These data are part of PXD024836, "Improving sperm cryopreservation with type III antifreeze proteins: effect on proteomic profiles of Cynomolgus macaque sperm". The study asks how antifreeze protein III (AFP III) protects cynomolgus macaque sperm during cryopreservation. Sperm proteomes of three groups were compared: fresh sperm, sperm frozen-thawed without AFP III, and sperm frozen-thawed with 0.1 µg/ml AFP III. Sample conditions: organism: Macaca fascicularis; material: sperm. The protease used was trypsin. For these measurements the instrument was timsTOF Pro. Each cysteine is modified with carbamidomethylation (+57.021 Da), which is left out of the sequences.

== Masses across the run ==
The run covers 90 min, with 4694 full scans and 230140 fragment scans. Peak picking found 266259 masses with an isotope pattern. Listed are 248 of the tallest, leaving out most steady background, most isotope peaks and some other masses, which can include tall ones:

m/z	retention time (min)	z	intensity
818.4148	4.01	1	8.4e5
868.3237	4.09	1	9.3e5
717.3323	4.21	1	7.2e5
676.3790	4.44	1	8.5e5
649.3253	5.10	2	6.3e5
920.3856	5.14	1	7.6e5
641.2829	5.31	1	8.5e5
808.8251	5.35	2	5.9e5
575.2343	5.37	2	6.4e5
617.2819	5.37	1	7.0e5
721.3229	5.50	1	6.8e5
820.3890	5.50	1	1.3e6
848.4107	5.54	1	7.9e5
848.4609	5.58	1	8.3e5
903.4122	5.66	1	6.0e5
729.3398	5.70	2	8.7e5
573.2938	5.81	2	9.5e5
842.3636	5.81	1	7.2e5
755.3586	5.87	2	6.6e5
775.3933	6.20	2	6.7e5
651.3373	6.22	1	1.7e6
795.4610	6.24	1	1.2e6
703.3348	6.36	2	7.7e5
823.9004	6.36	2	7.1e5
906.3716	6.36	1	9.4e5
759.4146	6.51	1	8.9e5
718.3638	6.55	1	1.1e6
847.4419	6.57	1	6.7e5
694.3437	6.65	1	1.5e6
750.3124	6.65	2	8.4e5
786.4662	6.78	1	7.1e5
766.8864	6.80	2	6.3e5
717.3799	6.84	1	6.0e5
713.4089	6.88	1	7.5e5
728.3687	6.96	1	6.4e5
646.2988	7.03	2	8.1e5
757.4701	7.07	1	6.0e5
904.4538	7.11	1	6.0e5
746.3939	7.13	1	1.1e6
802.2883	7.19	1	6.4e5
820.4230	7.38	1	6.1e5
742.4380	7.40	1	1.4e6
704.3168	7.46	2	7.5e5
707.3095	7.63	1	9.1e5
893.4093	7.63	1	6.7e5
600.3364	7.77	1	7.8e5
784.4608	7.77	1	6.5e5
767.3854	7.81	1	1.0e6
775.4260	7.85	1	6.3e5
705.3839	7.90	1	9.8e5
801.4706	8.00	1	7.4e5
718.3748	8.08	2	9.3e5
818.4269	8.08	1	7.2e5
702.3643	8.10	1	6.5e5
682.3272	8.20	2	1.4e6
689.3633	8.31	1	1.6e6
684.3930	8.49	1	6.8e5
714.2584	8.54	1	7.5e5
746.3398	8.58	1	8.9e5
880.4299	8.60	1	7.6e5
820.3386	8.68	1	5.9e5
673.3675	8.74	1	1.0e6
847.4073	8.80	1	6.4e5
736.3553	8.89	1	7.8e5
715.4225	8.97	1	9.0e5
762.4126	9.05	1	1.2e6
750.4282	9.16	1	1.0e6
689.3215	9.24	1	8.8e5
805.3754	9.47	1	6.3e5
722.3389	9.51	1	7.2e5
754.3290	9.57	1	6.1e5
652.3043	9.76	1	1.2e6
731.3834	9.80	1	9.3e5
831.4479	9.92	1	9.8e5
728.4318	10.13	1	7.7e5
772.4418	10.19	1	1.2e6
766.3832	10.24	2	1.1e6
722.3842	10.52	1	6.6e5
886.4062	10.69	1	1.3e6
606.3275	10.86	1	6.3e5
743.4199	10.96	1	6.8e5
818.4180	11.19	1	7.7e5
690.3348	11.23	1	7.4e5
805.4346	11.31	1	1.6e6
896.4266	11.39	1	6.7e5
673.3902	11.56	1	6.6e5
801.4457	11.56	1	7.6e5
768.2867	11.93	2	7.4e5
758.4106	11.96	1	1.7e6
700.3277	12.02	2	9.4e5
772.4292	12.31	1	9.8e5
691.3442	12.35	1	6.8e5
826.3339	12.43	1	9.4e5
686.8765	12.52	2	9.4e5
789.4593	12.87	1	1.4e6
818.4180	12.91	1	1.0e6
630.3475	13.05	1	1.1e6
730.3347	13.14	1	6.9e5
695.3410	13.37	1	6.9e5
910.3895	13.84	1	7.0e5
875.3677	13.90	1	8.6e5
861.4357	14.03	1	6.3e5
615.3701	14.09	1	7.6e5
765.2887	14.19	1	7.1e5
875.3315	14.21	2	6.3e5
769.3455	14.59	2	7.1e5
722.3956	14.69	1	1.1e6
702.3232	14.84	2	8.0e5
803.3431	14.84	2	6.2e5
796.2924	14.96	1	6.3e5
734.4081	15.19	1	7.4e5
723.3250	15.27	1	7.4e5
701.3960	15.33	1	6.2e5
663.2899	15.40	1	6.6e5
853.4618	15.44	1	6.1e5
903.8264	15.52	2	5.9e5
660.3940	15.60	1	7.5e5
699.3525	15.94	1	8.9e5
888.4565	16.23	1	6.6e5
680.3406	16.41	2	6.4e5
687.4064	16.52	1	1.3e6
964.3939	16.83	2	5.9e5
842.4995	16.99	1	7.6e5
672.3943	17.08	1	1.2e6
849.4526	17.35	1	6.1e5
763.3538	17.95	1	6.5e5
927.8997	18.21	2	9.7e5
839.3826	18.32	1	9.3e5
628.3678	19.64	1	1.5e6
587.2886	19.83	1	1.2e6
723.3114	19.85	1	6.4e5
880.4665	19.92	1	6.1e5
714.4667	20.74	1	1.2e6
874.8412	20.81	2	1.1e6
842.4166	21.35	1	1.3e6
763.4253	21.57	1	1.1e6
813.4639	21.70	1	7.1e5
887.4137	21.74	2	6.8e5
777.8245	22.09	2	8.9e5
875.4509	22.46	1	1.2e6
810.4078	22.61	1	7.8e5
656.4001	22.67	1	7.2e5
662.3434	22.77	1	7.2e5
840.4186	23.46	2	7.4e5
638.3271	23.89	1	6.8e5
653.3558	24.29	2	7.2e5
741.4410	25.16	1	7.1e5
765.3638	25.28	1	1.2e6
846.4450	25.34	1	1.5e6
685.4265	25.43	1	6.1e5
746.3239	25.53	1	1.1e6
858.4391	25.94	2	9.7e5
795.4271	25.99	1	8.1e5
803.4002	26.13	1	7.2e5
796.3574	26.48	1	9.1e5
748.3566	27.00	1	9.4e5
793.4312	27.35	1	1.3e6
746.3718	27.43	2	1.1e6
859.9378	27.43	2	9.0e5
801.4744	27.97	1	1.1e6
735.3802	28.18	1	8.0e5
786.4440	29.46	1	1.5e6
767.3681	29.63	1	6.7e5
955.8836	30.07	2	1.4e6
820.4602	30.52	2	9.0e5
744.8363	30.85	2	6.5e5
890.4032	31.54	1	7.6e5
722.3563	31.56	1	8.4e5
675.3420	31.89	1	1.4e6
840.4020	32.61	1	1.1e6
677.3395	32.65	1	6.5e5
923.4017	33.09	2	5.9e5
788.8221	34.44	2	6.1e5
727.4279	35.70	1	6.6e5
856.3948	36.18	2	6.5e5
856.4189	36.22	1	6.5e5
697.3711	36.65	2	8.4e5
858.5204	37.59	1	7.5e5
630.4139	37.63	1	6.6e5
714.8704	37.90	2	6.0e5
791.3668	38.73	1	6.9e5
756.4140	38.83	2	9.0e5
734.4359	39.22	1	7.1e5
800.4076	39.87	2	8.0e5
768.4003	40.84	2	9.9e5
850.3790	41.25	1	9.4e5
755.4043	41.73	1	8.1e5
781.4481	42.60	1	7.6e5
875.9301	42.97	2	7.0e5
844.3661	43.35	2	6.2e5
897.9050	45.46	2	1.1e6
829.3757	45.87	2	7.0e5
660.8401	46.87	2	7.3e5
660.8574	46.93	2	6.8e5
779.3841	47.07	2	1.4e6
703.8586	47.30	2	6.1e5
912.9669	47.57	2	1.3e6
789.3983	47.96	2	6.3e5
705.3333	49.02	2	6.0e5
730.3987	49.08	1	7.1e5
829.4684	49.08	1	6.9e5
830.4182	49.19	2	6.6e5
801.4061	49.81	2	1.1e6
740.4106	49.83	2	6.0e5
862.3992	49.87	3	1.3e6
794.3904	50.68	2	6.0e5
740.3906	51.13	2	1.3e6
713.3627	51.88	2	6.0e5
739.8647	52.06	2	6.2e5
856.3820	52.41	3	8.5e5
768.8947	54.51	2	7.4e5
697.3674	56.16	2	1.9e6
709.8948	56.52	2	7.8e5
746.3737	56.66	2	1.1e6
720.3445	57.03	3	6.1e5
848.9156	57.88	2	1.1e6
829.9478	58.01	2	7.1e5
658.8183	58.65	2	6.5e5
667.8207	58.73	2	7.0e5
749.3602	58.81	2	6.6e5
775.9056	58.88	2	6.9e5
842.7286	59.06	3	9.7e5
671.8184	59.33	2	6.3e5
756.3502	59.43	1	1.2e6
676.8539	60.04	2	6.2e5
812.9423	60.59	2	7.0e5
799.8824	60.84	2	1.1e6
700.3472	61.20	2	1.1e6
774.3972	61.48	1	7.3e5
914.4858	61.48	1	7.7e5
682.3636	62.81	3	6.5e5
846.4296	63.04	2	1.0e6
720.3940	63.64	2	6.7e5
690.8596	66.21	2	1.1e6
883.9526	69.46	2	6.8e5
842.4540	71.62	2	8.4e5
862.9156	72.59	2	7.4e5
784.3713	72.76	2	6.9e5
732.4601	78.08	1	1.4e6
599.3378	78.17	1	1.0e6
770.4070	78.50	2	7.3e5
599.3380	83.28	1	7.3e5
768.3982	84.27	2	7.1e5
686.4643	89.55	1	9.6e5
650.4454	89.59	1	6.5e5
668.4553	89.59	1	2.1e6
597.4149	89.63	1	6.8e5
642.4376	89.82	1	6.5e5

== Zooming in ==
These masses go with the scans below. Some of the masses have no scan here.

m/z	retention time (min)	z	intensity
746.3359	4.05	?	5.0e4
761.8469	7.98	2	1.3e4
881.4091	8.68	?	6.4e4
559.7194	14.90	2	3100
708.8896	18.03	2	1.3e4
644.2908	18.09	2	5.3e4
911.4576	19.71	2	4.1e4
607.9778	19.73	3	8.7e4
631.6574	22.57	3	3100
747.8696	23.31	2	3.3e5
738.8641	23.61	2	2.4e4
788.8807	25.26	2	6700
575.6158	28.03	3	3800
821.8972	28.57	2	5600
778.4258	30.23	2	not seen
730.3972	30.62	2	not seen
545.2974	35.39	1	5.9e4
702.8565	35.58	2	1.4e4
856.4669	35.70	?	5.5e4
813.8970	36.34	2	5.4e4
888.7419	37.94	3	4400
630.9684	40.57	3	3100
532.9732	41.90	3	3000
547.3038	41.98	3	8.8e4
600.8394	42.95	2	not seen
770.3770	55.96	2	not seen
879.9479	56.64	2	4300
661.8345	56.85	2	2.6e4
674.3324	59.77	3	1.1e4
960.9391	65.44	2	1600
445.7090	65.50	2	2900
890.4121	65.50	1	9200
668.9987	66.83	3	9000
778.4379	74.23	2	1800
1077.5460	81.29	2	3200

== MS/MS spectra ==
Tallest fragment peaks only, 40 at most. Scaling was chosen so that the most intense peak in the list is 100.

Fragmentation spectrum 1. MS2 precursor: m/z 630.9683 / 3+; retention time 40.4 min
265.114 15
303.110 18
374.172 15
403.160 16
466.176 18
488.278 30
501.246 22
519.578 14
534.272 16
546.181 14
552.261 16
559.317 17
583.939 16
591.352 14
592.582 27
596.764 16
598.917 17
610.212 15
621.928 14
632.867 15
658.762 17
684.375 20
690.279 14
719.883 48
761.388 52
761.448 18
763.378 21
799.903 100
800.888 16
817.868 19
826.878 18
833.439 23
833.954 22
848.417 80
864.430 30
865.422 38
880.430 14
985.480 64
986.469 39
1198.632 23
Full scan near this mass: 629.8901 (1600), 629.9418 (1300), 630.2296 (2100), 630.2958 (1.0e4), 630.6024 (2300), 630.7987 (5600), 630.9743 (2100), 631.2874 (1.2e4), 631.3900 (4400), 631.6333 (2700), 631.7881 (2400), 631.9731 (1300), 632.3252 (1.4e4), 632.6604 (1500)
Top hit: YECAAVVLHSPLTSGMR
Confidence: 0.90
Explained peaks: {"761.388": "y(7)", "848.417": "y(8) +S", "985.480": "y(9) +H", "684.375": "y(13)²⁺", "719.883": "y(14)²⁺ +A", "799.903": "y(15)²⁺ +C", "864.430": "y(16)²⁺ +E", "265.114": "a(2)", "303.110": "internal-CAA"}

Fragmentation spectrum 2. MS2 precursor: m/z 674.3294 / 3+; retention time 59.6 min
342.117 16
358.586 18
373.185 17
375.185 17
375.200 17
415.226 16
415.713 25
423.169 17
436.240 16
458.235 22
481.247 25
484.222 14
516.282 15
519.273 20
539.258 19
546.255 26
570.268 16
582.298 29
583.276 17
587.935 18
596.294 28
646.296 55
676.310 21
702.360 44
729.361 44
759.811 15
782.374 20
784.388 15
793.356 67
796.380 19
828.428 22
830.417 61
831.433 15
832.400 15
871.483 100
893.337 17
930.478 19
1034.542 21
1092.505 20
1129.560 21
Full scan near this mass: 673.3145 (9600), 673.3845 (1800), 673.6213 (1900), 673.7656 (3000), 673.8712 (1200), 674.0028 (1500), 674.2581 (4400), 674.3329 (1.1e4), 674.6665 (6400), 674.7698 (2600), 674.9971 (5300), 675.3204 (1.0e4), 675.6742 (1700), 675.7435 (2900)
Top hit: FLS(-18.01)QPFQVAEVFTGHM(+15.99)GK
Confidence: 0.35
Explained peaks: {"646.296": "y(6)", "793.356": "y(7) +F", "1092.505": "y(10) +AEV", "596.294": "y(11)²⁺ +V", "782.374": "y(14)²⁺ +PFQ", "458.235": "b(4)", "702.360": "b(6) +PF", "830.417": "b(7) +Q", "1129.560": "b(10) +VAE", "481.247": "y(5)-CH4SO", "582.298": "y(6)-CH4SO", "729.361": "y(7)-CH4SO", "828.428": "y(8)-CH4SO", "373.185": "internal-QPF", "375.200": "internal-FQV"}

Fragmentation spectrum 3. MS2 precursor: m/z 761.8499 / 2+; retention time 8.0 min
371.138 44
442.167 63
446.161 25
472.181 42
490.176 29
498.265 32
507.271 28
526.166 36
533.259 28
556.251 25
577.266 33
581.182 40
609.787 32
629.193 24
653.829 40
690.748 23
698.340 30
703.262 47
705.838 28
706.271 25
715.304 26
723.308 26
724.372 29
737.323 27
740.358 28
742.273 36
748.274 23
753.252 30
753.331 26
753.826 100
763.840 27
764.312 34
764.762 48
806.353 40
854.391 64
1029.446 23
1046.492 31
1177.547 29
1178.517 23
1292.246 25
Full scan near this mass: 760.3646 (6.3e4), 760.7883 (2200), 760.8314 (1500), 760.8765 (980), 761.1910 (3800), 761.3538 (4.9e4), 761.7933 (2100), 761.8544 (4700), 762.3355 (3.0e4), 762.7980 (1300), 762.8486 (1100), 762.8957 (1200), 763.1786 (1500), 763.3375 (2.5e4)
Top hit: unidentified

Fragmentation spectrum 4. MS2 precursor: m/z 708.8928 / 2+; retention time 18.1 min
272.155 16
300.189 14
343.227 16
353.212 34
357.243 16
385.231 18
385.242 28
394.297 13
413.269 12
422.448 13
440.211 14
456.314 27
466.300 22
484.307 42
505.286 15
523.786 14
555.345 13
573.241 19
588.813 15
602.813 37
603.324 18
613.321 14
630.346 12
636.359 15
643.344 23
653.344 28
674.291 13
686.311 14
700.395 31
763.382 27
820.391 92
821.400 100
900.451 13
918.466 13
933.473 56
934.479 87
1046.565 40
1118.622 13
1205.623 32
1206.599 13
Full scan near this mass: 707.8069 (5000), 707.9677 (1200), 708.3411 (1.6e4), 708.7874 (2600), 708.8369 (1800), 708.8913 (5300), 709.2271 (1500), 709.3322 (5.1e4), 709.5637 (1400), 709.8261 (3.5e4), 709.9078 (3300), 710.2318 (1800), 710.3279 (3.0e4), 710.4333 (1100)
Top hit: LVSALIGEEKETK
Confidence: 0.99
Explained peaks: {"505.286": "y(4)", "763.382": "y(6) +EE", "820.391": "y(7) +G", "933.473": "y(8) +I", "1046.565": "y(9) +L", "523.786": "y(9)²⁺", "602.813": "y(11)²⁺ +SA", "300.189": "b(3) +LVS", "484.307": "b(5) +AL", "643.344": "y(12)-H2O²⁺", "353.212": "b(4)-H2O", "466.300": "b(5)-H2O", "456.314": "a(5)", "700.395": "parent-NH3²⁺", "385.242": "internal-SALI"}

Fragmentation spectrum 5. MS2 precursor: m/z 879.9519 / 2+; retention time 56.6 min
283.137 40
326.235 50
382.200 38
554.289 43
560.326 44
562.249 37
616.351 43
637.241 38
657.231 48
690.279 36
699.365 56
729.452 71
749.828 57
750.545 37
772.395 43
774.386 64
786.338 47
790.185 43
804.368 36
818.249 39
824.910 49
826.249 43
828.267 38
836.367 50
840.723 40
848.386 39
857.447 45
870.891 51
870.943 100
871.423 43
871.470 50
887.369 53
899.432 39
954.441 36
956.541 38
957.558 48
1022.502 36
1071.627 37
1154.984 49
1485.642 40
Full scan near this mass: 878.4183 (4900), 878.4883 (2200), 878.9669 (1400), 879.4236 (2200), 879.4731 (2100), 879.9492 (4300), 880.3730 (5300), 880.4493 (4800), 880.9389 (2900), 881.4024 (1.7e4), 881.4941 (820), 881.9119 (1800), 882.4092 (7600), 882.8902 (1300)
Top hit: QSNCVTLLDLNQVVR
Confidence: 0.60
Explained peaks: {"956.541": "y(8)", "690.279": "b(6)", "786.338": "b(7)-NH3", "899.432": "b(8)-NH3", "870.943": "parent-H2O²⁺"}

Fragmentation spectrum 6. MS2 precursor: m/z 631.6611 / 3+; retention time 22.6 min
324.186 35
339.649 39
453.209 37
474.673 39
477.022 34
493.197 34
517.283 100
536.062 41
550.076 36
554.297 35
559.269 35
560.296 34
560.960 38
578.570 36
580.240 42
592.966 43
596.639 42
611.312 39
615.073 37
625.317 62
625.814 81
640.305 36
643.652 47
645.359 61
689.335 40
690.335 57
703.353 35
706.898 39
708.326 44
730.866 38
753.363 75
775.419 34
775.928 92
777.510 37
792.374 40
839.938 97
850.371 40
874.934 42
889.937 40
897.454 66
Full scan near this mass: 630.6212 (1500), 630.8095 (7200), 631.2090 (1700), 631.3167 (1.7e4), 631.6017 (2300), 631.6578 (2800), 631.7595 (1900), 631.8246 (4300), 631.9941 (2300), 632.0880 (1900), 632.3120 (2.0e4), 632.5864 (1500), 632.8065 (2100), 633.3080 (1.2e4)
Top hit: VDEHARPQTTLEQLQK
Confidence: 0.90
Explained peaks: {"775.419": "y(13)²⁺", "517.283": "y(13)³⁺", "839.938": "y(14)²⁺ +E", "560.296": "y(14)³⁺", "897.454": "y(15)²⁺ +D", "689.335": "b(12)²⁺", "753.363": "b(13)²⁺ +Q", "559.269": "b(10)-H2O²⁺"}

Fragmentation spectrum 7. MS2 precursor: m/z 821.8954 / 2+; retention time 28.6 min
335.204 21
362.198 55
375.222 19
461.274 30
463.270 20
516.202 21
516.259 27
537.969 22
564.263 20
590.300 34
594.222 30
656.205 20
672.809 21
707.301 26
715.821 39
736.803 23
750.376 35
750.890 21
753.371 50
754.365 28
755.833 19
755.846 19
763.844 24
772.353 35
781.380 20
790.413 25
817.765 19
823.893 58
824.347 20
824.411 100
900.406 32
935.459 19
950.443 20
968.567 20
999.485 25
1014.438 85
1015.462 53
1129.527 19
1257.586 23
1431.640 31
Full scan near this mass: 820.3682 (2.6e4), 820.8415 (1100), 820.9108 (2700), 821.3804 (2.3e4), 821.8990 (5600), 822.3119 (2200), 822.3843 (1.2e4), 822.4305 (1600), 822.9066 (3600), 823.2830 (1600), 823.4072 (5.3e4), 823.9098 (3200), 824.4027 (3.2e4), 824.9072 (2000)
Top hit: VLSSELNM(+15.99)YEVQSK
Confidence: 0.99
Explained peaks: {"362.198": "y(3) +QSK", "461.274": "y(4) +V", "590.300": "y(5) +E", "753.371": "y(6) +Y", "900.406": "y(7) +M(+15.99)", "1014.438": "y(8) +N", "564.263": "y(9)²⁺ +L", "715.821": "y(12)²⁺ +SSE", "772.353": "y(13)²⁺ +L", "516.259": "b(5)", "950.443": "y(8)-CH4SO", "707.301": "y(12)-NH3²⁺", "763.844": "y(13)-NH3²⁺"}

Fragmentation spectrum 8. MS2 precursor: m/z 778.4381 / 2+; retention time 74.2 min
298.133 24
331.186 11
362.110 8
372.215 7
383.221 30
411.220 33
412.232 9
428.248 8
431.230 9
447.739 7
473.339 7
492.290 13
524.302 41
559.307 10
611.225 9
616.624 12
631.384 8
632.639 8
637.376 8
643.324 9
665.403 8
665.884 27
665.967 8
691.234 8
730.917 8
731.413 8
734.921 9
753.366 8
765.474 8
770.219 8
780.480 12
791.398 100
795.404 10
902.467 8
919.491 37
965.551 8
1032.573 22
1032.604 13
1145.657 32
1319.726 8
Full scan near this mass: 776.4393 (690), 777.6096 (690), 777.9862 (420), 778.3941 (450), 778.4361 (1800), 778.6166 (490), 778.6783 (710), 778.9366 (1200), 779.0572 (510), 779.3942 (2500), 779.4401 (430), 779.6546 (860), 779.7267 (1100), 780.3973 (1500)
Top hit: PEAIIIKPSDIFGR
Confidence: 0.90
Explained peaks: {"492.290": "y(4)", "791.398": "y(7) +PSD", "919.491": "y(8) +K", "1032.573": "y(9) +I", "1145.657": "y(10) +I", "298.133": "b(3) +PEA", "411.220": "b(4) +I", "524.302": "b(5) +I", "765.474": "b(7) +IK", "902.467": "y(8)-NH3"}

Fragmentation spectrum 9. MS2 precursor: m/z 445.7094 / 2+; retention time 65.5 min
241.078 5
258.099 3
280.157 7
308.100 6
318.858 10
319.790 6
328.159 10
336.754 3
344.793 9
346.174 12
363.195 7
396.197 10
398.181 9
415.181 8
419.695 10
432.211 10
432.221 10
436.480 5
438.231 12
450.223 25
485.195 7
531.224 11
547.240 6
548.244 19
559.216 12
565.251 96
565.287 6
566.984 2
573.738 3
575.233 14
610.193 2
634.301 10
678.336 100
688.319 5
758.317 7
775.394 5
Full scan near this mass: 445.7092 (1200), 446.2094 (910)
Top hit: DPLDSTSR
Confidence: 0.99
Explained peaks: {"363.195": "y(3) +TSR", "450.223": "y(4) +S", "565.251": "y(5) +D", "678.336": "y(6) +L", "775.394": "y(7) +P", "346.174": "y(3)-NH3", "432.221": "y(4)-H2O", "547.240": "y(5)-H2O"}

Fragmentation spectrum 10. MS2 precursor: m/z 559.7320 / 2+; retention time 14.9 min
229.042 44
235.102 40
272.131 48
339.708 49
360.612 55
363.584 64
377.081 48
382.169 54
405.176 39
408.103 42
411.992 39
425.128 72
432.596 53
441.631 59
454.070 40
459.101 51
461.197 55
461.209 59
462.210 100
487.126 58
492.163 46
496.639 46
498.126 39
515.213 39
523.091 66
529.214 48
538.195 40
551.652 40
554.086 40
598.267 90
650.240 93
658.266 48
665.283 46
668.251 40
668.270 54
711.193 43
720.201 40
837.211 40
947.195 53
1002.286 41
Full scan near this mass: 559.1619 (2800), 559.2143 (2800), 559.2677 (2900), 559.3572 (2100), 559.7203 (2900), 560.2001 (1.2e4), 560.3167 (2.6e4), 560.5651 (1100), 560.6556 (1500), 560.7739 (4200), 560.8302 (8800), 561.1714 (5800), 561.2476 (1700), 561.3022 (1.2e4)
Top hit: unidentified

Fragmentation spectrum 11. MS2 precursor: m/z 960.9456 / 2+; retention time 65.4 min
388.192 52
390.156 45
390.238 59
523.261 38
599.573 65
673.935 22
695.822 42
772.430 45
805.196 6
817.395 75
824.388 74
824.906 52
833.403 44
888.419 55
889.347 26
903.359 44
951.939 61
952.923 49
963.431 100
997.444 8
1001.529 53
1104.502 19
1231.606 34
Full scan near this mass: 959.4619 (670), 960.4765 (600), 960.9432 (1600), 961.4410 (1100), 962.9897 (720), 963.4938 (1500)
Top hit: GSEGSLCQTLAFFGQYR
Confidence: 0.90
Explained peaks: {"523.261": "y(4)", "817.395": "y(6) +FF", "888.419": "y(7) +A", "1001.529": "y(8) +L", "695.822": "y(11)²⁺ +CQT", "824.388": "y(14)²⁺ +GSL", "1104.502": "b(11)", "903.359": "b(9)-NH3", "951.939": "parent-H2O²⁺"}

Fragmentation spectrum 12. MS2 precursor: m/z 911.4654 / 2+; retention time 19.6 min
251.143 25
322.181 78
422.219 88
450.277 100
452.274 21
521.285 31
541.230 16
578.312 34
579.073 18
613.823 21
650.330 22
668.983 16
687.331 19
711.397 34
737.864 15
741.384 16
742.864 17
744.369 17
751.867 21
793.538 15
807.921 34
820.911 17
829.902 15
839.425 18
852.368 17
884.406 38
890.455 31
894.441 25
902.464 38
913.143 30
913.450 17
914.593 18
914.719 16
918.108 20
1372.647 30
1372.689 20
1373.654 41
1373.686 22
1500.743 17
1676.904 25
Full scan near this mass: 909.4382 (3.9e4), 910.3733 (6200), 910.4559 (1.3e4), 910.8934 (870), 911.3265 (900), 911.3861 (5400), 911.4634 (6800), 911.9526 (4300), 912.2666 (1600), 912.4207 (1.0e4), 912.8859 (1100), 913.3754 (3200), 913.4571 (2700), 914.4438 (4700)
Top hit: AHLKPYEEIYGVSSTK
Confidence: 0.99
Explained peaks: {"422.219": "y(4)", "521.285": "y(5) +V", "578.312": "y(6) +G", "1372.647": "y(12)", "1500.743": "y(13) +K", "322.181": "b(3) +AHL", "450.277": "b(4) +K", "839.425": "b(7) +PYE", "744.369": "b(13)²⁺", "829.902": "b(15)-NH3²⁺", "902.464": "parent-H2O²⁺", "1373.654": "y(12) 13C"}

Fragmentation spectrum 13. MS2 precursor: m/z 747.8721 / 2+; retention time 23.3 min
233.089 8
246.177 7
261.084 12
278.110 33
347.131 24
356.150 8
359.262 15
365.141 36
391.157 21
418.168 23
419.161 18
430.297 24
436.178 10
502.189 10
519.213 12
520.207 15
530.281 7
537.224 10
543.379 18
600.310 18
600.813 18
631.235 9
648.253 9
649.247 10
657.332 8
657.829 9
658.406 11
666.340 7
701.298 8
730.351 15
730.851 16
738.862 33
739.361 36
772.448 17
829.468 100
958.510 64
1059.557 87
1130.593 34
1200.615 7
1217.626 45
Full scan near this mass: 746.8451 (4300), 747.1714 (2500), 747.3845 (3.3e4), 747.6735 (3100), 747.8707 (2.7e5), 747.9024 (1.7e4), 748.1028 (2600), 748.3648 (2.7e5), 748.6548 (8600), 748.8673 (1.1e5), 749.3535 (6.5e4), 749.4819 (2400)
Top hit: YNSATEGNDIALVK
Confidence: 0.99
Explained peaks: {"246.177": "y(2) +VK", "359.262": "y(3) +L", "430.297": "y(4) +A", "543.379": "y(5) +I", "658.406": "y(6) +D", "772.448": "y(7) +N", "829.468": "y(8) +G", "958.510": "y(9) +E", "1059.557": "y(10) +T", "530.281": "y(10)²⁺", "1130.593": "y(11) +A", "1217.626": "y(12) +S", "666.340": "y(13)²⁺ +N", "278.110": "b(2) +YN", "365.141": "b(3) +S", "436.178": "b(4) +A", "537.224": "b(5) +T", "600.310": "y(12)-H2O²⁺", "657.332": "y(13)-H2O²⁺", "657.829": "y(13)-NH3²⁺", "261.084": "b(2)-NH3", "347.131": "b(3)-H2O", "418.168": "b(4)-H2O", "519.213": "b(5)-H2O", "648.253": "b(6)-H2O", "738.862": "parent-H2O²⁺", "739.361": "parent-NH3²⁺", "600.813": "y(12)-H2O²⁺ 13C"}

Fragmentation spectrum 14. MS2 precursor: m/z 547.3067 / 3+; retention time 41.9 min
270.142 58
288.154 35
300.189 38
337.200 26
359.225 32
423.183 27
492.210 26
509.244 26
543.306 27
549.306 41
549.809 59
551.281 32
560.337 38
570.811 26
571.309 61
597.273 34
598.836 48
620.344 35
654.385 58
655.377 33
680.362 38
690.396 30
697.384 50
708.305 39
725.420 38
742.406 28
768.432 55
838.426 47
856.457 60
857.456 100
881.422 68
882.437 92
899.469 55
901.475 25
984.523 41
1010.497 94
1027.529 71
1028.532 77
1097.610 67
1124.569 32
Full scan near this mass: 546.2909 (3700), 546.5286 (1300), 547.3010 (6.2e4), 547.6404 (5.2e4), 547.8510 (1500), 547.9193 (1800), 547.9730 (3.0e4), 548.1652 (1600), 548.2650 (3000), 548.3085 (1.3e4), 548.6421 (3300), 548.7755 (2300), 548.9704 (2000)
Top hit: unknown

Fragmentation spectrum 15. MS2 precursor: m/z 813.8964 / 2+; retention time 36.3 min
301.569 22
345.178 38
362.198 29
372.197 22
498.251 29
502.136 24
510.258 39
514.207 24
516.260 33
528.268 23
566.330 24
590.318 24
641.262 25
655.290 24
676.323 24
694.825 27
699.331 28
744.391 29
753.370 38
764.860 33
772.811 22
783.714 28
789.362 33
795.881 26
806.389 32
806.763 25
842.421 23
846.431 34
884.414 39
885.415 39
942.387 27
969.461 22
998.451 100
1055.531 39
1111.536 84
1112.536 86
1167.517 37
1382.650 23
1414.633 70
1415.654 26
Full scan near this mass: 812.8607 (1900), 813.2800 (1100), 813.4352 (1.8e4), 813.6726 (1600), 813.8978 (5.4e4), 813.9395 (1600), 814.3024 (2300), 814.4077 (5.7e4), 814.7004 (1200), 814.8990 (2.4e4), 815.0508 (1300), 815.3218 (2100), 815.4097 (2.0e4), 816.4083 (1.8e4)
Relative to scan 7, this peptide measures about 16.00 Da lighter. Shared peaks include that scan's b(5), y(3) and y(6). Shifted by that mass: scan 7's y(7) to 884.414, y(8) to 998.451.
Top hit: VLSSELNMYEVQSK
Confidence: 0.99
Explained peaks: {"362.198": "y(3) +QSK", "590.318": "y(5) +EV", "753.370": "y(6) +Y", "884.414": "y(7) +M", "998.451": "y(8) +N", "1111.536": "y(9) +L", "1414.633": "y(12) +SSE", "516.260": "b(5)", "345.178": "y(3)-NH3", "655.290": "y(11)-H2O²⁺", "498.251": "b(5)-H2O", "885.415": "y(7) 13C", "1112.536": "y(9) 13C"}

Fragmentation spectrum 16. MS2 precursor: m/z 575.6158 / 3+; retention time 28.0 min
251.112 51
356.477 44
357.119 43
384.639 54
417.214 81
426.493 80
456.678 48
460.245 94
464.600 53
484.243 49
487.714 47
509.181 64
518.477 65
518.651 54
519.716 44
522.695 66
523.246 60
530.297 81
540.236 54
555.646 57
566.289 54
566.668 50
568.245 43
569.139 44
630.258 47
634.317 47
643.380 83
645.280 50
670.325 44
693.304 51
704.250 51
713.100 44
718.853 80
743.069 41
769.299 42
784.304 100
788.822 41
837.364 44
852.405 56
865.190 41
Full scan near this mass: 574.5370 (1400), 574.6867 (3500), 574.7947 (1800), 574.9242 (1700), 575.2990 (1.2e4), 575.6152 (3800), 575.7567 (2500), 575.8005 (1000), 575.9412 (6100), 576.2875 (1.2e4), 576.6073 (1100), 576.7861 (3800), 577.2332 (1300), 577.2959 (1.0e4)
Top hit: ACHATNEVAQLIQGGR
Confidence: 0.80
Explained peaks: {"417.214": "y(4)", "530.297": "y(5) +I", "643.380": "y(6) +L", "784.304": "b(7)", "718.853": "b(13)²⁺"}

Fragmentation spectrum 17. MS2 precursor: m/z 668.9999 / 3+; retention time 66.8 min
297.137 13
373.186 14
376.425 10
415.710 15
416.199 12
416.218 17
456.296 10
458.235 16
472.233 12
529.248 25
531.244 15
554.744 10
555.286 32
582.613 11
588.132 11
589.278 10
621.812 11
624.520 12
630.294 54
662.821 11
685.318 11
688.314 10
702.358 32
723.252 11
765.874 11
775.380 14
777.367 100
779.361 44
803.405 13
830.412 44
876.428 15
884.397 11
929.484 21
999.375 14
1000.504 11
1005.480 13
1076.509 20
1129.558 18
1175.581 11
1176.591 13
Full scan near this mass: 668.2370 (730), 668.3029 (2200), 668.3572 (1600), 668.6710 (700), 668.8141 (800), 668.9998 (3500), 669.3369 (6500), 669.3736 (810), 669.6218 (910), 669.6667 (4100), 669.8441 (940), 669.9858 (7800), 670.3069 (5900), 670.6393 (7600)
Top hit: FLS(-18.01)QPFQVAEVFTGHMGK
Confidence: 0.80
Explained peaks: {"472.233": "y(4)", "529.248": "y(5) +G", "630.294": "y(6) +T", "777.367": "y(7) +F", "876.428": "y(8) +V", "1005.480": "y(9) +E", "1076.509": "y(10) +A", "1175.581": "y(11) +V", "458.235": "b(4)", "555.286": "b(5) +P", "702.358": "b(6) +F", "830.412": "b(7) +Q", "929.484": "b(8) +V", "1000.504": "b(9) +A", "1129.558": "b(10) +E", "765.874": "y(14)-NH3²⁺", "685.318": "b(6)-NH3", "373.186": "internal-QPF", "1176.591": "y(11) 13C"}

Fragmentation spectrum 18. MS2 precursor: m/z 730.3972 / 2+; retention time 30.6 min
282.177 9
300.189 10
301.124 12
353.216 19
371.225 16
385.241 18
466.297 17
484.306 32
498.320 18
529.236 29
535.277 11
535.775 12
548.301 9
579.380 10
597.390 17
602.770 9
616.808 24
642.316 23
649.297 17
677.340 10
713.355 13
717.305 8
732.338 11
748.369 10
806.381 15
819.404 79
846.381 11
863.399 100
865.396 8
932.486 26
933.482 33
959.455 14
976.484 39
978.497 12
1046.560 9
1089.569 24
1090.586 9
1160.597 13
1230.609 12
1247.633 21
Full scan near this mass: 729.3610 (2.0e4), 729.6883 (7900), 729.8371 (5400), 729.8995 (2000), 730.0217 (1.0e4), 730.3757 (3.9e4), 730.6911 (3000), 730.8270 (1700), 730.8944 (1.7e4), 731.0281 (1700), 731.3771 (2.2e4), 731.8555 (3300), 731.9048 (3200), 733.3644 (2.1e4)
Relative to scan 4, this peptide measures about 43.01 Da heavier. Recurring here: that scan's b(3) and b(5). Shifted by that mass: that scan's y(4) to 548.301, y(6) to 806.381, y(7) to 863.399, y(8) to 976.484, y(9) to 1089.569.
Top hit: LVSALIGEEK(+43.01)ETK
Confidence: 0.90
Explained peaks: {"548.301": "y(4)", "677.340": "y(5) +E", "806.381": "y(6) +E", "863.399": "y(7) +G", "976.484": "y(8) +I", "1089.569": "y(9) +L", "1160.597": "y(10) +A", "1247.633": "y(11) +S", "300.189": "b(3) +LVS", "371.225": "b(4) +A", "484.306": "b(5) +L", "597.390": "b(6) +I", "846.381": "y(7)-NH3", "959.455": "y(8)-NH3", "1230.609": "y(11)-NH3", "282.177": "b(3)-H2O", "353.216": "b(4)-H2O", "466.297": "b(5)-H2O", "579.380": "b(6)-H2O", "385.241": "internal-SALI"}

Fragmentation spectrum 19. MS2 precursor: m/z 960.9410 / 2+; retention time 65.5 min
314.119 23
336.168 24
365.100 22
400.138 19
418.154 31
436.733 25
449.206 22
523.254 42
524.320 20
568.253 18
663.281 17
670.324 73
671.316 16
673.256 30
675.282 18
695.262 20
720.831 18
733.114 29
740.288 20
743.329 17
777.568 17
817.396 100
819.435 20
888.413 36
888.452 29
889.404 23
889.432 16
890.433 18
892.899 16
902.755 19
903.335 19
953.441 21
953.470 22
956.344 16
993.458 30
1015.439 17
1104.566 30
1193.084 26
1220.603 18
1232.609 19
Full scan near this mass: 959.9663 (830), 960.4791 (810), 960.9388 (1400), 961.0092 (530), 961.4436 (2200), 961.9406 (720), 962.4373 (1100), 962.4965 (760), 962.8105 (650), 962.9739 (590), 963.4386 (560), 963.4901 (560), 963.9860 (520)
The same precursor as scan 11 and at about the same time. Shared peaks include scan 11's y(4), y(6) and y(7).
Top hit: GSEGSLCQTLAFFGQYR
Confidence: 0.90
Explained peaks: {"523.254": "y(4)", "670.324": "y(5) +F", "817.396": "y(6) +F", "888.413": "y(7) +A", "418.154": "b(5)", "449.206": "y(3)-NH3", "400.138": "b(5)-H2O", "673.256": "b(7)-H2O", "903.335": "b(9)-NH3", "1015.439": "b(10)-H2O"}

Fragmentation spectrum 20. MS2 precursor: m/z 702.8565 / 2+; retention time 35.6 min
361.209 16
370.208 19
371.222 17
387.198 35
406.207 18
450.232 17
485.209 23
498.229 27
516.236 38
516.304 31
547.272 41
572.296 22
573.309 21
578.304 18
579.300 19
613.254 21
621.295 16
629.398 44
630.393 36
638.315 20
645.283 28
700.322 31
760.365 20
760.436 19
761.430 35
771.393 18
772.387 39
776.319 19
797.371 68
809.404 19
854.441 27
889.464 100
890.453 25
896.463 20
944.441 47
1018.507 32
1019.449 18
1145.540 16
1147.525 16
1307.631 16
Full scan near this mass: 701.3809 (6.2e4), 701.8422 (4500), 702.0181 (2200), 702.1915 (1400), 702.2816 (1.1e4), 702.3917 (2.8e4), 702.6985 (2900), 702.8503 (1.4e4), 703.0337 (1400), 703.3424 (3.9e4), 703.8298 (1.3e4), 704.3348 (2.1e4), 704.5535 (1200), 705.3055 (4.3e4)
Top hit: (-18.01)-EKFEEMIQQIK
Confidence: 0.65
Explained peaks: {"516.304": "y(4)", "629.398": "y(5) +I", "760.436": "y(6) +M", "889.464": "y(7) +E", "1018.507": "y(8) +E", "387.198": "b(3) +(-18.01)-EKF", "516.236": "b(4) +E", "645.283": "b(5) +E", "776.319": "b(6) +M", "1145.540": "b(9) +IQQ", "371.222": "y(3)-NH3", "498.229": "b(4)-H2O", "621.295": "b(10)-NH3²⁺"}

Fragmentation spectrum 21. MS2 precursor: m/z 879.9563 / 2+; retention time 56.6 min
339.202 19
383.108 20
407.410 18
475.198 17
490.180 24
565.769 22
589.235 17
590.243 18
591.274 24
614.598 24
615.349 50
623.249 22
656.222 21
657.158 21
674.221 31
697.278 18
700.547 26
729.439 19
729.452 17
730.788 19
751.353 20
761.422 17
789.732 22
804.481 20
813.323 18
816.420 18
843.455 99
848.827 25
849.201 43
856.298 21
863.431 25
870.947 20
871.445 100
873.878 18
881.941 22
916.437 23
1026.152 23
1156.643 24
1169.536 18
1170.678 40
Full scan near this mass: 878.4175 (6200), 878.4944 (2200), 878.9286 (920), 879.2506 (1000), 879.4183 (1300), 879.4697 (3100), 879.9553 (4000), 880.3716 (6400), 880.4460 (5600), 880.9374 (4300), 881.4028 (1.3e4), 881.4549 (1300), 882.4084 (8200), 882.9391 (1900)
Top hit: QSNCVTLLDLNQVVR
Confidence: 0.90
Explained peaks: {"615.349": "y(5)", "843.455": "y(7) +DL", "1170.678": "y(10) +TLL", "490.180": "b(4)", "589.235": "b(5) +V", "916.437": "b(8) +TLL", "870.947": "parent-H2O²⁺", "871.445": "parent-NH3²⁺"}

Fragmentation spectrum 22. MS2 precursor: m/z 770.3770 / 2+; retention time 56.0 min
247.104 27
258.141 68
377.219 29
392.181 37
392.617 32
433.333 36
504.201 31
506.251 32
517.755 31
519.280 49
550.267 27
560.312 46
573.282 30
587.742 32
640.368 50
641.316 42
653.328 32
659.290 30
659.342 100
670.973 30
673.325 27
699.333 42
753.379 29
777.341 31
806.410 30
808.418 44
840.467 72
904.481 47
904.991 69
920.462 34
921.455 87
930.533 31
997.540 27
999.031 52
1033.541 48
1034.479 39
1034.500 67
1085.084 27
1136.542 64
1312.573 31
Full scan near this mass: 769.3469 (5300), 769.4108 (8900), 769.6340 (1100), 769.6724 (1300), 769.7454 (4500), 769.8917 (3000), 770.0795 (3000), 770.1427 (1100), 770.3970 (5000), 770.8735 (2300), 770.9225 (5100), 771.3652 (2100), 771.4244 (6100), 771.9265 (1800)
Top hit: TGVFTNSSWLWNK
Confidence: 0.60
Explained peaks: {"560.312": "y(4)", "920.462": "y(7) +SSW", "1034.500": "y(8) +N", "517.755": "y(8)²⁺", "258.141": "b(3) +TGV", "506.251": "b(5) +FT", "777.341": "b(8)-NH3"}

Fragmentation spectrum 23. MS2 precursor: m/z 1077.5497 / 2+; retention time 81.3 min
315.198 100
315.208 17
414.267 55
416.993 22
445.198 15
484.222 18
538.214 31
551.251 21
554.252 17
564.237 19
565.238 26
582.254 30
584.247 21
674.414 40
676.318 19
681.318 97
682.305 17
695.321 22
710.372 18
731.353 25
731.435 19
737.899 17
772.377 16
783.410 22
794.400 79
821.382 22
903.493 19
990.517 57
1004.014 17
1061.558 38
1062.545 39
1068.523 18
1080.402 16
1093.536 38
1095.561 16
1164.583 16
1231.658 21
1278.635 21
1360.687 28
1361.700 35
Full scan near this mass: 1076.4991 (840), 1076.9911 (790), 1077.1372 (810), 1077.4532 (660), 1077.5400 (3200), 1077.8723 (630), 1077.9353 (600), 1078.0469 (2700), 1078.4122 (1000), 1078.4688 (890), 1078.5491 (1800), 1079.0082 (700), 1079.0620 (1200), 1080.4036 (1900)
Top hit: FFSEAVIEGLASDGGLFVPAK
Confidence: 0.99
Explained peaks: {"315.198": "y(3) +PAK", "414.267": "y(4) +V", "674.414": "y(6) +LF", "731.435": "y(7) +G", "903.493": "y(9) +DG", "990.517": "y(10) +S", "1061.558": "y(11) +A", "1231.658": "y(13) +GL", "1360.687": "y(14) +E", "1004.014": "y(20)²⁺", "582.254": "b(5)", "681.318": "b(6) +V", "794.400": "b(7) +I", "1093.536": "b(10) +EGL", "1164.583": "b(11) +A", "564.237": "b(5)-H2O", "554.252": "a(5)", "1068.523": "parent-H2O²⁺", "1361.700": "y(14) 13C"}

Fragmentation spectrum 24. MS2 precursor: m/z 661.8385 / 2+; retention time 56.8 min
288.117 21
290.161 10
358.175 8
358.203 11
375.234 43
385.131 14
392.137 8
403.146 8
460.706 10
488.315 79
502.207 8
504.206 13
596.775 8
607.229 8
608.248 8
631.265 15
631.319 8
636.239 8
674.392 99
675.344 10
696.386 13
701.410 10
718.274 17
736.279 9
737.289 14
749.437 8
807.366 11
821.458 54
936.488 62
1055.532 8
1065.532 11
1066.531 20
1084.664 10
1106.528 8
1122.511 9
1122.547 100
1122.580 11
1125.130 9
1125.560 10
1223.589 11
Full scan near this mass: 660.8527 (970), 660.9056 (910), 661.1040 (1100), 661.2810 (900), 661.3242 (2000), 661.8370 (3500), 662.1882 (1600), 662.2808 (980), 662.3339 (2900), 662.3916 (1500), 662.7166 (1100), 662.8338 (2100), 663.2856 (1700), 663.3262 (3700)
Top hit: VTGEDFWILSR
Confidence: 0.99
Explained peaks: {"375.234": "y(3) +LSR", "488.315": "y(4) +I", "674.392": "y(5) +W", "821.458": "y(6) +F", "936.488": "y(7) +D", "1065.532": "y(8) +E", "1122.547": "y(9) +G", "1223.589": "y(10) +T", "502.207": "b(5)", "358.203": "y(3)-NH3", "631.265": "b(6)-H2O", "288.117": "internal-TGE"}

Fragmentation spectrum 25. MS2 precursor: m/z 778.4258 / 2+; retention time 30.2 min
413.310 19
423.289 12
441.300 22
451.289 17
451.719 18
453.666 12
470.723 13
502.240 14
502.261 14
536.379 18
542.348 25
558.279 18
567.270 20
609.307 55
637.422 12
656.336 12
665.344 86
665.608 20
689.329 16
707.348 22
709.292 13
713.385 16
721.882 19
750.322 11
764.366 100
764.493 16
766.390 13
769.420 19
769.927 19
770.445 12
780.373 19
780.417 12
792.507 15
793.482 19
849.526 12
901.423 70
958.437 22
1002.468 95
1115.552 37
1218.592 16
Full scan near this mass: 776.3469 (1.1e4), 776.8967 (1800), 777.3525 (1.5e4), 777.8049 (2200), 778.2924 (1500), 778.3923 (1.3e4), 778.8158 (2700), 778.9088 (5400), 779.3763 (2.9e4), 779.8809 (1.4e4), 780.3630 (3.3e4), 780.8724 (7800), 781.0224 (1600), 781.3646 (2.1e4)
Top hit: LILTLTHGTAVCTR
Confidence: 0.99
Explained peaks: {"707.348": "y(6)", "764.366": "y(7) +G", "901.423": "y(8) +H", "1002.468": "y(9) +T", "1115.552": "y(10) +L", "558.279": "y(10)²⁺", "665.344": "y(12)²⁺ +LT", "721.882": "y(13)²⁺ +I", "441.300": "b(4)", "689.329": "y(6)-H2O", "656.336": "y(12)-H2O²⁺", "423.289": "b(4)-H2O", "536.379": "b(5)-H2O", "637.422": "b(6)-H2O", "413.310": "a(4)", "769.420": "parent-H2O²⁺", "769.927": "parent-H2O²⁺ 13C"}

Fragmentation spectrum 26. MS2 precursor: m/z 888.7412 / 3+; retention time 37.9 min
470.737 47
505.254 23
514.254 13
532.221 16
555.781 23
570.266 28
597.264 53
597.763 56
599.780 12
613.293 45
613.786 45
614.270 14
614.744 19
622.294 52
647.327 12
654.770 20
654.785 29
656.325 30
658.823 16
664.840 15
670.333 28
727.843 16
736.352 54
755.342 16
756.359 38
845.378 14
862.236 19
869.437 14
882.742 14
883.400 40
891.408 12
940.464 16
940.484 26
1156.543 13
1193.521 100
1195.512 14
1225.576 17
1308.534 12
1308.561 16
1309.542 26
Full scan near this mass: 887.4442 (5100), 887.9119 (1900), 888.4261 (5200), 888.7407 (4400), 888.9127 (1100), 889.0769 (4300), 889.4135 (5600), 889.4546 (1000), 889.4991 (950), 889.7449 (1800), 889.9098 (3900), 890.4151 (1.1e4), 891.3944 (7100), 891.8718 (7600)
Top hit: RGPGVSSDIASESIDPSDEEAFSSPK
Confidence: 0.90
Explained peaks: {"1193.521": "y(11)", "597.264": "y(11)²⁺", "1308.561": "y(12) +D", "654.785": "y(12)²⁺", "756.359": "b(8)", "869.437": "b(9) +I", "940.484": "b(10) +A", "470.737": "b(10)²⁺", "514.254": "b(11)²⁺ +S", "1156.543": "b(12) +E", "622.294": "b(13)²⁺ +S", "736.352": "b(15)²⁺ +ID", "505.254": "b(11)-H2O²⁺", "570.266": "b(12)-NH3²⁺", "1225.576": "b(13)-H2O", "613.293": "b(13)-H2O²⁺", "613.786": "b(13)-NH3²⁺", "670.333": "b(14)-NH3²⁺", "727.843": "b(15)-NH3²⁺", "882.742": "parent-H2O³⁺", "597.763": "y(11)²⁺ 13C"}

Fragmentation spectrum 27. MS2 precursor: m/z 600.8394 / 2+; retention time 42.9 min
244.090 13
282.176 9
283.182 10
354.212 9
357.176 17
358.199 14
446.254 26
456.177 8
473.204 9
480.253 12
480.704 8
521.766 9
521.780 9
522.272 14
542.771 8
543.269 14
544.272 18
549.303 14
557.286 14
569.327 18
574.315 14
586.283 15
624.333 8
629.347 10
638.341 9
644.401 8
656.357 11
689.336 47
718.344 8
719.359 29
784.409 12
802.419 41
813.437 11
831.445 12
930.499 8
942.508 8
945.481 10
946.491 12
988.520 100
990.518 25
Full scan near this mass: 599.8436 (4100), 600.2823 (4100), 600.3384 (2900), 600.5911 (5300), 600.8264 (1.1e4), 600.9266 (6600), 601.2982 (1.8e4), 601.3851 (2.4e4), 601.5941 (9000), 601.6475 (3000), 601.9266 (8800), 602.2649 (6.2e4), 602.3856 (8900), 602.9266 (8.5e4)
Top hit: LVSVIDQIDKA
Confidence: 0.99
Explained peaks: {"446.254": "y(4)", "574.315": "y(5) +Q", "689.336": "y(6) +D", "802.419": "y(7) +I", "988.520": "y(9) +SV", "557.286": "y(5)-NH3", "784.409": "y(7)-H2O", "282.176": "b(3)-H2O", "244.090": "internal-DQ"}

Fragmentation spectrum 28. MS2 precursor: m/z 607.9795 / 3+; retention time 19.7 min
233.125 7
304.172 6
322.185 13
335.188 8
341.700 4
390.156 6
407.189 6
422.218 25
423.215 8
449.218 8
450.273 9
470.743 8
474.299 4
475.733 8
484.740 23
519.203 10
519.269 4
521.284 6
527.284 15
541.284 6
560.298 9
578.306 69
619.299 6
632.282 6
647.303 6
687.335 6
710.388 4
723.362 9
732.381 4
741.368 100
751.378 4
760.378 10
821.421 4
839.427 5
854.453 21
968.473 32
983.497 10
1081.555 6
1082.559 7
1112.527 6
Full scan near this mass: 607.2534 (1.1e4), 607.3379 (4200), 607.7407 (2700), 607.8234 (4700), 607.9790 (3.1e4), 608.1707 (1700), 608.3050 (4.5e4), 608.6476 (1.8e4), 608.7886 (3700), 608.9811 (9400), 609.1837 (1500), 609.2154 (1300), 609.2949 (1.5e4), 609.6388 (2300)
The same neutral mass as scan 12, in a different charge state and at about the same time. The peaks in common include that scan's b(3), b(4), b(7), y(4), y(5) and y(6).
Top hit: AHLKPYEEIYGVSSTK
Confidence: 0.99
Explained peaks: {"335.188": "y(3) +STK", "422.218": "y(4) +S", "521.284": "y(5) +V", "578.306": "y(6) +G", "741.368": "y(7) +Y", "854.453": "y(8) +I", "983.497": "y(9) +E", "1112.527": "y(10) +E", "322.185": "b(3) +AHL", "450.273": "b(4) +K", "710.388": "b(6) +PY", "839.427": "b(7) +E", "968.473": "b(8) +E", "484.740": "b(8)²⁺", "1081.555": "b(9) +I", "541.284": "b(9)²⁺", "560.298": "y(6)-H2O", "723.362": "y(7)-H2O", "304.172": "b(3)-H2O", "821.421": "b(7)-H2O", "475.733": "b(8)-H2O²⁺", "407.189": "internal-YGVS", "519.203": "internal-PYEE", "632.282": "internal-PYEEI", "1082.559": "b(9) 13C"}

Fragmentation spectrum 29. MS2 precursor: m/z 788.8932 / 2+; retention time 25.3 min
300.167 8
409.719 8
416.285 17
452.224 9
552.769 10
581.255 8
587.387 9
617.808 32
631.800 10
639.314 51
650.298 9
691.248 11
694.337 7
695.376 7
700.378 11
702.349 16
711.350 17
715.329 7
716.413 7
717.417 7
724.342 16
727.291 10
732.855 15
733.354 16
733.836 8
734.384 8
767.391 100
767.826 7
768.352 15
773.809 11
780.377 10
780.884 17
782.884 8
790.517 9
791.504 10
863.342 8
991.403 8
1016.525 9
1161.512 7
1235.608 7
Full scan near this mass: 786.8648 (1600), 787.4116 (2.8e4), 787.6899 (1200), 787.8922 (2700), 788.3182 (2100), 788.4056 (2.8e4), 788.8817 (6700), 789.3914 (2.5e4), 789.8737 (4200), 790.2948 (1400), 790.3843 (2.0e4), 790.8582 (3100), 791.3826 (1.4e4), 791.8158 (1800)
Top hit: LWCTYHEK(+43.01)GLVK
Confidence: 0.35
Explained peaks: {"416.285": "y(4)", "587.387": "y(5) +K(+43.01)", "716.413": "y(6) +E", "639.314": "y(10)²⁺", "300.167": "b(2) +LW", "1161.512": "b(8)", "581.255": "b(8)²⁺", "780.377": "parent-NH3²⁺", "780.884": "parent-NH3²⁺ 13C"}

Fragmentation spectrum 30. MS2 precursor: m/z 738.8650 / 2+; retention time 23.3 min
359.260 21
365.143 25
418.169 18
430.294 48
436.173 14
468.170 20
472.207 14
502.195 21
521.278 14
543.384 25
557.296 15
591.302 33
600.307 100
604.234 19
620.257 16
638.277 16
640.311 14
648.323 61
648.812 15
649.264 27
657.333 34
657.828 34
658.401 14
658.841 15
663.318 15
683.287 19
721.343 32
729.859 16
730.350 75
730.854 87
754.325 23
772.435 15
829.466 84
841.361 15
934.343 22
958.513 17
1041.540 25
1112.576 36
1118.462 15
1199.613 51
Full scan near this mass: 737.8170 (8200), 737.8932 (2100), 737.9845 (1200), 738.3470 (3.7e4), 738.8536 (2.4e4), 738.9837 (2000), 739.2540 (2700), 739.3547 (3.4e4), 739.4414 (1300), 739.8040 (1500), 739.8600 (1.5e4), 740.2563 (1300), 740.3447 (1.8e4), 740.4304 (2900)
Compared with scan 13, this peptide measures about 18.01 Da lighter. Recurring here: that scan's b(4), y(3), y(4), y(5), y(6), y(7), y(8) and y(9). Moved by the same mass, divided by the ion's charge: that scan's y(10) to 1041.540, y(10)²⁺ to 521.278, y(11) to 1112.576, y(12) to 1199.613, y(13)²⁺ to 657.333.
Top hit: YNSAT(-18.01)EGNDIALVK
Confidence: 0.90
Explained peaks: {"359.260": "y(3) +LVK", "430.294": "y(4) +A", "543.384": "y(5) +I", "658.401": "y(6) +D", "772.435": "y(7) +N", "829.466": "y(8) +G", "958.513": "y(9) +E", "1041.540": "y(10) +T(-18.01)", "521.278": "y(10)²⁺", "1112.576": "y(11) +A", "1199.613": "y(12) +S", "600.307": "y(12)²⁺", "657.333": "y(13)²⁺ +N", "365.143": "b(3) +YNS", "436.173": "b(4) +A", "934.343": "b(9)", "1118.462": "b(11) +IA", "591.302": "y(12)-H2O²⁺", "648.323": "y(13)-H2O²⁺", "648.812": "y(13)-NH3²⁺", "418.169": "b(4)-H2O", "502.195": "b(5)-NH3", "729.859": "parent-H2O²⁺", "730.350": "parent-NH3²⁺", "657.828": "y(13)²⁺ 13C", "730.854": "parent-NH3²⁺ 13C"}

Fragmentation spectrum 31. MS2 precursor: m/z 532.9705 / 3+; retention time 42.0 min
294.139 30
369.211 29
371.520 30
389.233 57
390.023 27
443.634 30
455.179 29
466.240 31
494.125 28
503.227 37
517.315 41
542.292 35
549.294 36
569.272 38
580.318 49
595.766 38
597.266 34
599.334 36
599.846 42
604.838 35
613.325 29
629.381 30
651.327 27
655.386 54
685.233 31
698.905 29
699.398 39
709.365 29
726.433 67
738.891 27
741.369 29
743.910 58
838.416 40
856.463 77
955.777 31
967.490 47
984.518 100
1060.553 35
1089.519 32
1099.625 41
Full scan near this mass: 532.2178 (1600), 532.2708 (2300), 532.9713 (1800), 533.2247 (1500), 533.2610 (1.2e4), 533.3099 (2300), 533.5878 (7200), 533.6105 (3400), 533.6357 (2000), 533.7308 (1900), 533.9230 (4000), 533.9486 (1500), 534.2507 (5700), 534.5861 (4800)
Top hit: LSSLVIQMAHKEIK
Confidence: 0.90
Explained peaks: {"389.233": "y(3) +EIK", "856.463": "y(7)", "984.518": "y(8) +Q", "549.294": "y(9)²⁺ +I", "655.386": "y(11)²⁺ +LV", "698.905": "y(12)²⁺ +S", "604.838": "b(11)²⁺", "967.490": "y(8)-NH3", "466.240": "internal-AHKE"}

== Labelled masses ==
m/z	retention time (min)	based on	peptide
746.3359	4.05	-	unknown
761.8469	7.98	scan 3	unknown
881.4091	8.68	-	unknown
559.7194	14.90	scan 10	unknown
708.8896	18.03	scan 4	LVSALIGEEKETK
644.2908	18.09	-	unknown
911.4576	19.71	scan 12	AHLKPYEEIYGVSSTK
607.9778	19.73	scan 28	AHLKPYEEIYGVSSTK
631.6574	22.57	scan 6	VDEHARPQTTLEQLQK
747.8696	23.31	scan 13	YNSATEGNDIALVK
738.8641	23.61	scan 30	YNSAT(-18.01)EGNDIALVK
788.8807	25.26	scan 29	LWCTYHEK(+43.01)GLVK (only a guess)
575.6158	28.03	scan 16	ACHATNEVAQLIQGGR (uncertain)
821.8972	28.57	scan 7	VLSSELNM(+15.99)YEVQSK
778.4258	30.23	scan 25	LILTLTHGTAVCTR
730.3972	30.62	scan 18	LVSALIGEEK(+43.01)ETK
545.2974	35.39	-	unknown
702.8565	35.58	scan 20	(-18.01)-EKFEEMIQQIK (uncertain)
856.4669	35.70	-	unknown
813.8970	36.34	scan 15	VLSSELNMYEVQSK
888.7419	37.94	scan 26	RGPGVSSDIASESIDPSDEEAFSSPK
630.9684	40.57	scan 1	YECAAVVLHSPLTSGMR
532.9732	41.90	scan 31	LSSLVIQMAHKEIK
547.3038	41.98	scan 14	unknown
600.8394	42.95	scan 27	LVSVIDQIDKA
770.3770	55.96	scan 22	TGVFTNSSWLWNK (uncertain)
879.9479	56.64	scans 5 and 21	QSNCVTLLDLNQVVR
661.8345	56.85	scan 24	VTGEDFWILSR
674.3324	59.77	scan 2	FLS(-18.01)QPFQVAEVFTGHM(+15.99)GK (only a guess)
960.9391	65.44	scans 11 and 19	GSEGSLCQTLAFFGQYR
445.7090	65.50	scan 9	DPLDSTSR
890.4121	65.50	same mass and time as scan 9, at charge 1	DPLDSTSR
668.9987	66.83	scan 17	FLS(-18.01)QPFQVAEVFTGHMGK (uncertain)
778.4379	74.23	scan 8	PEAIIIKPSDIFGR
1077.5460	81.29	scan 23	FFSEAVIEGLASDGGLFVPAK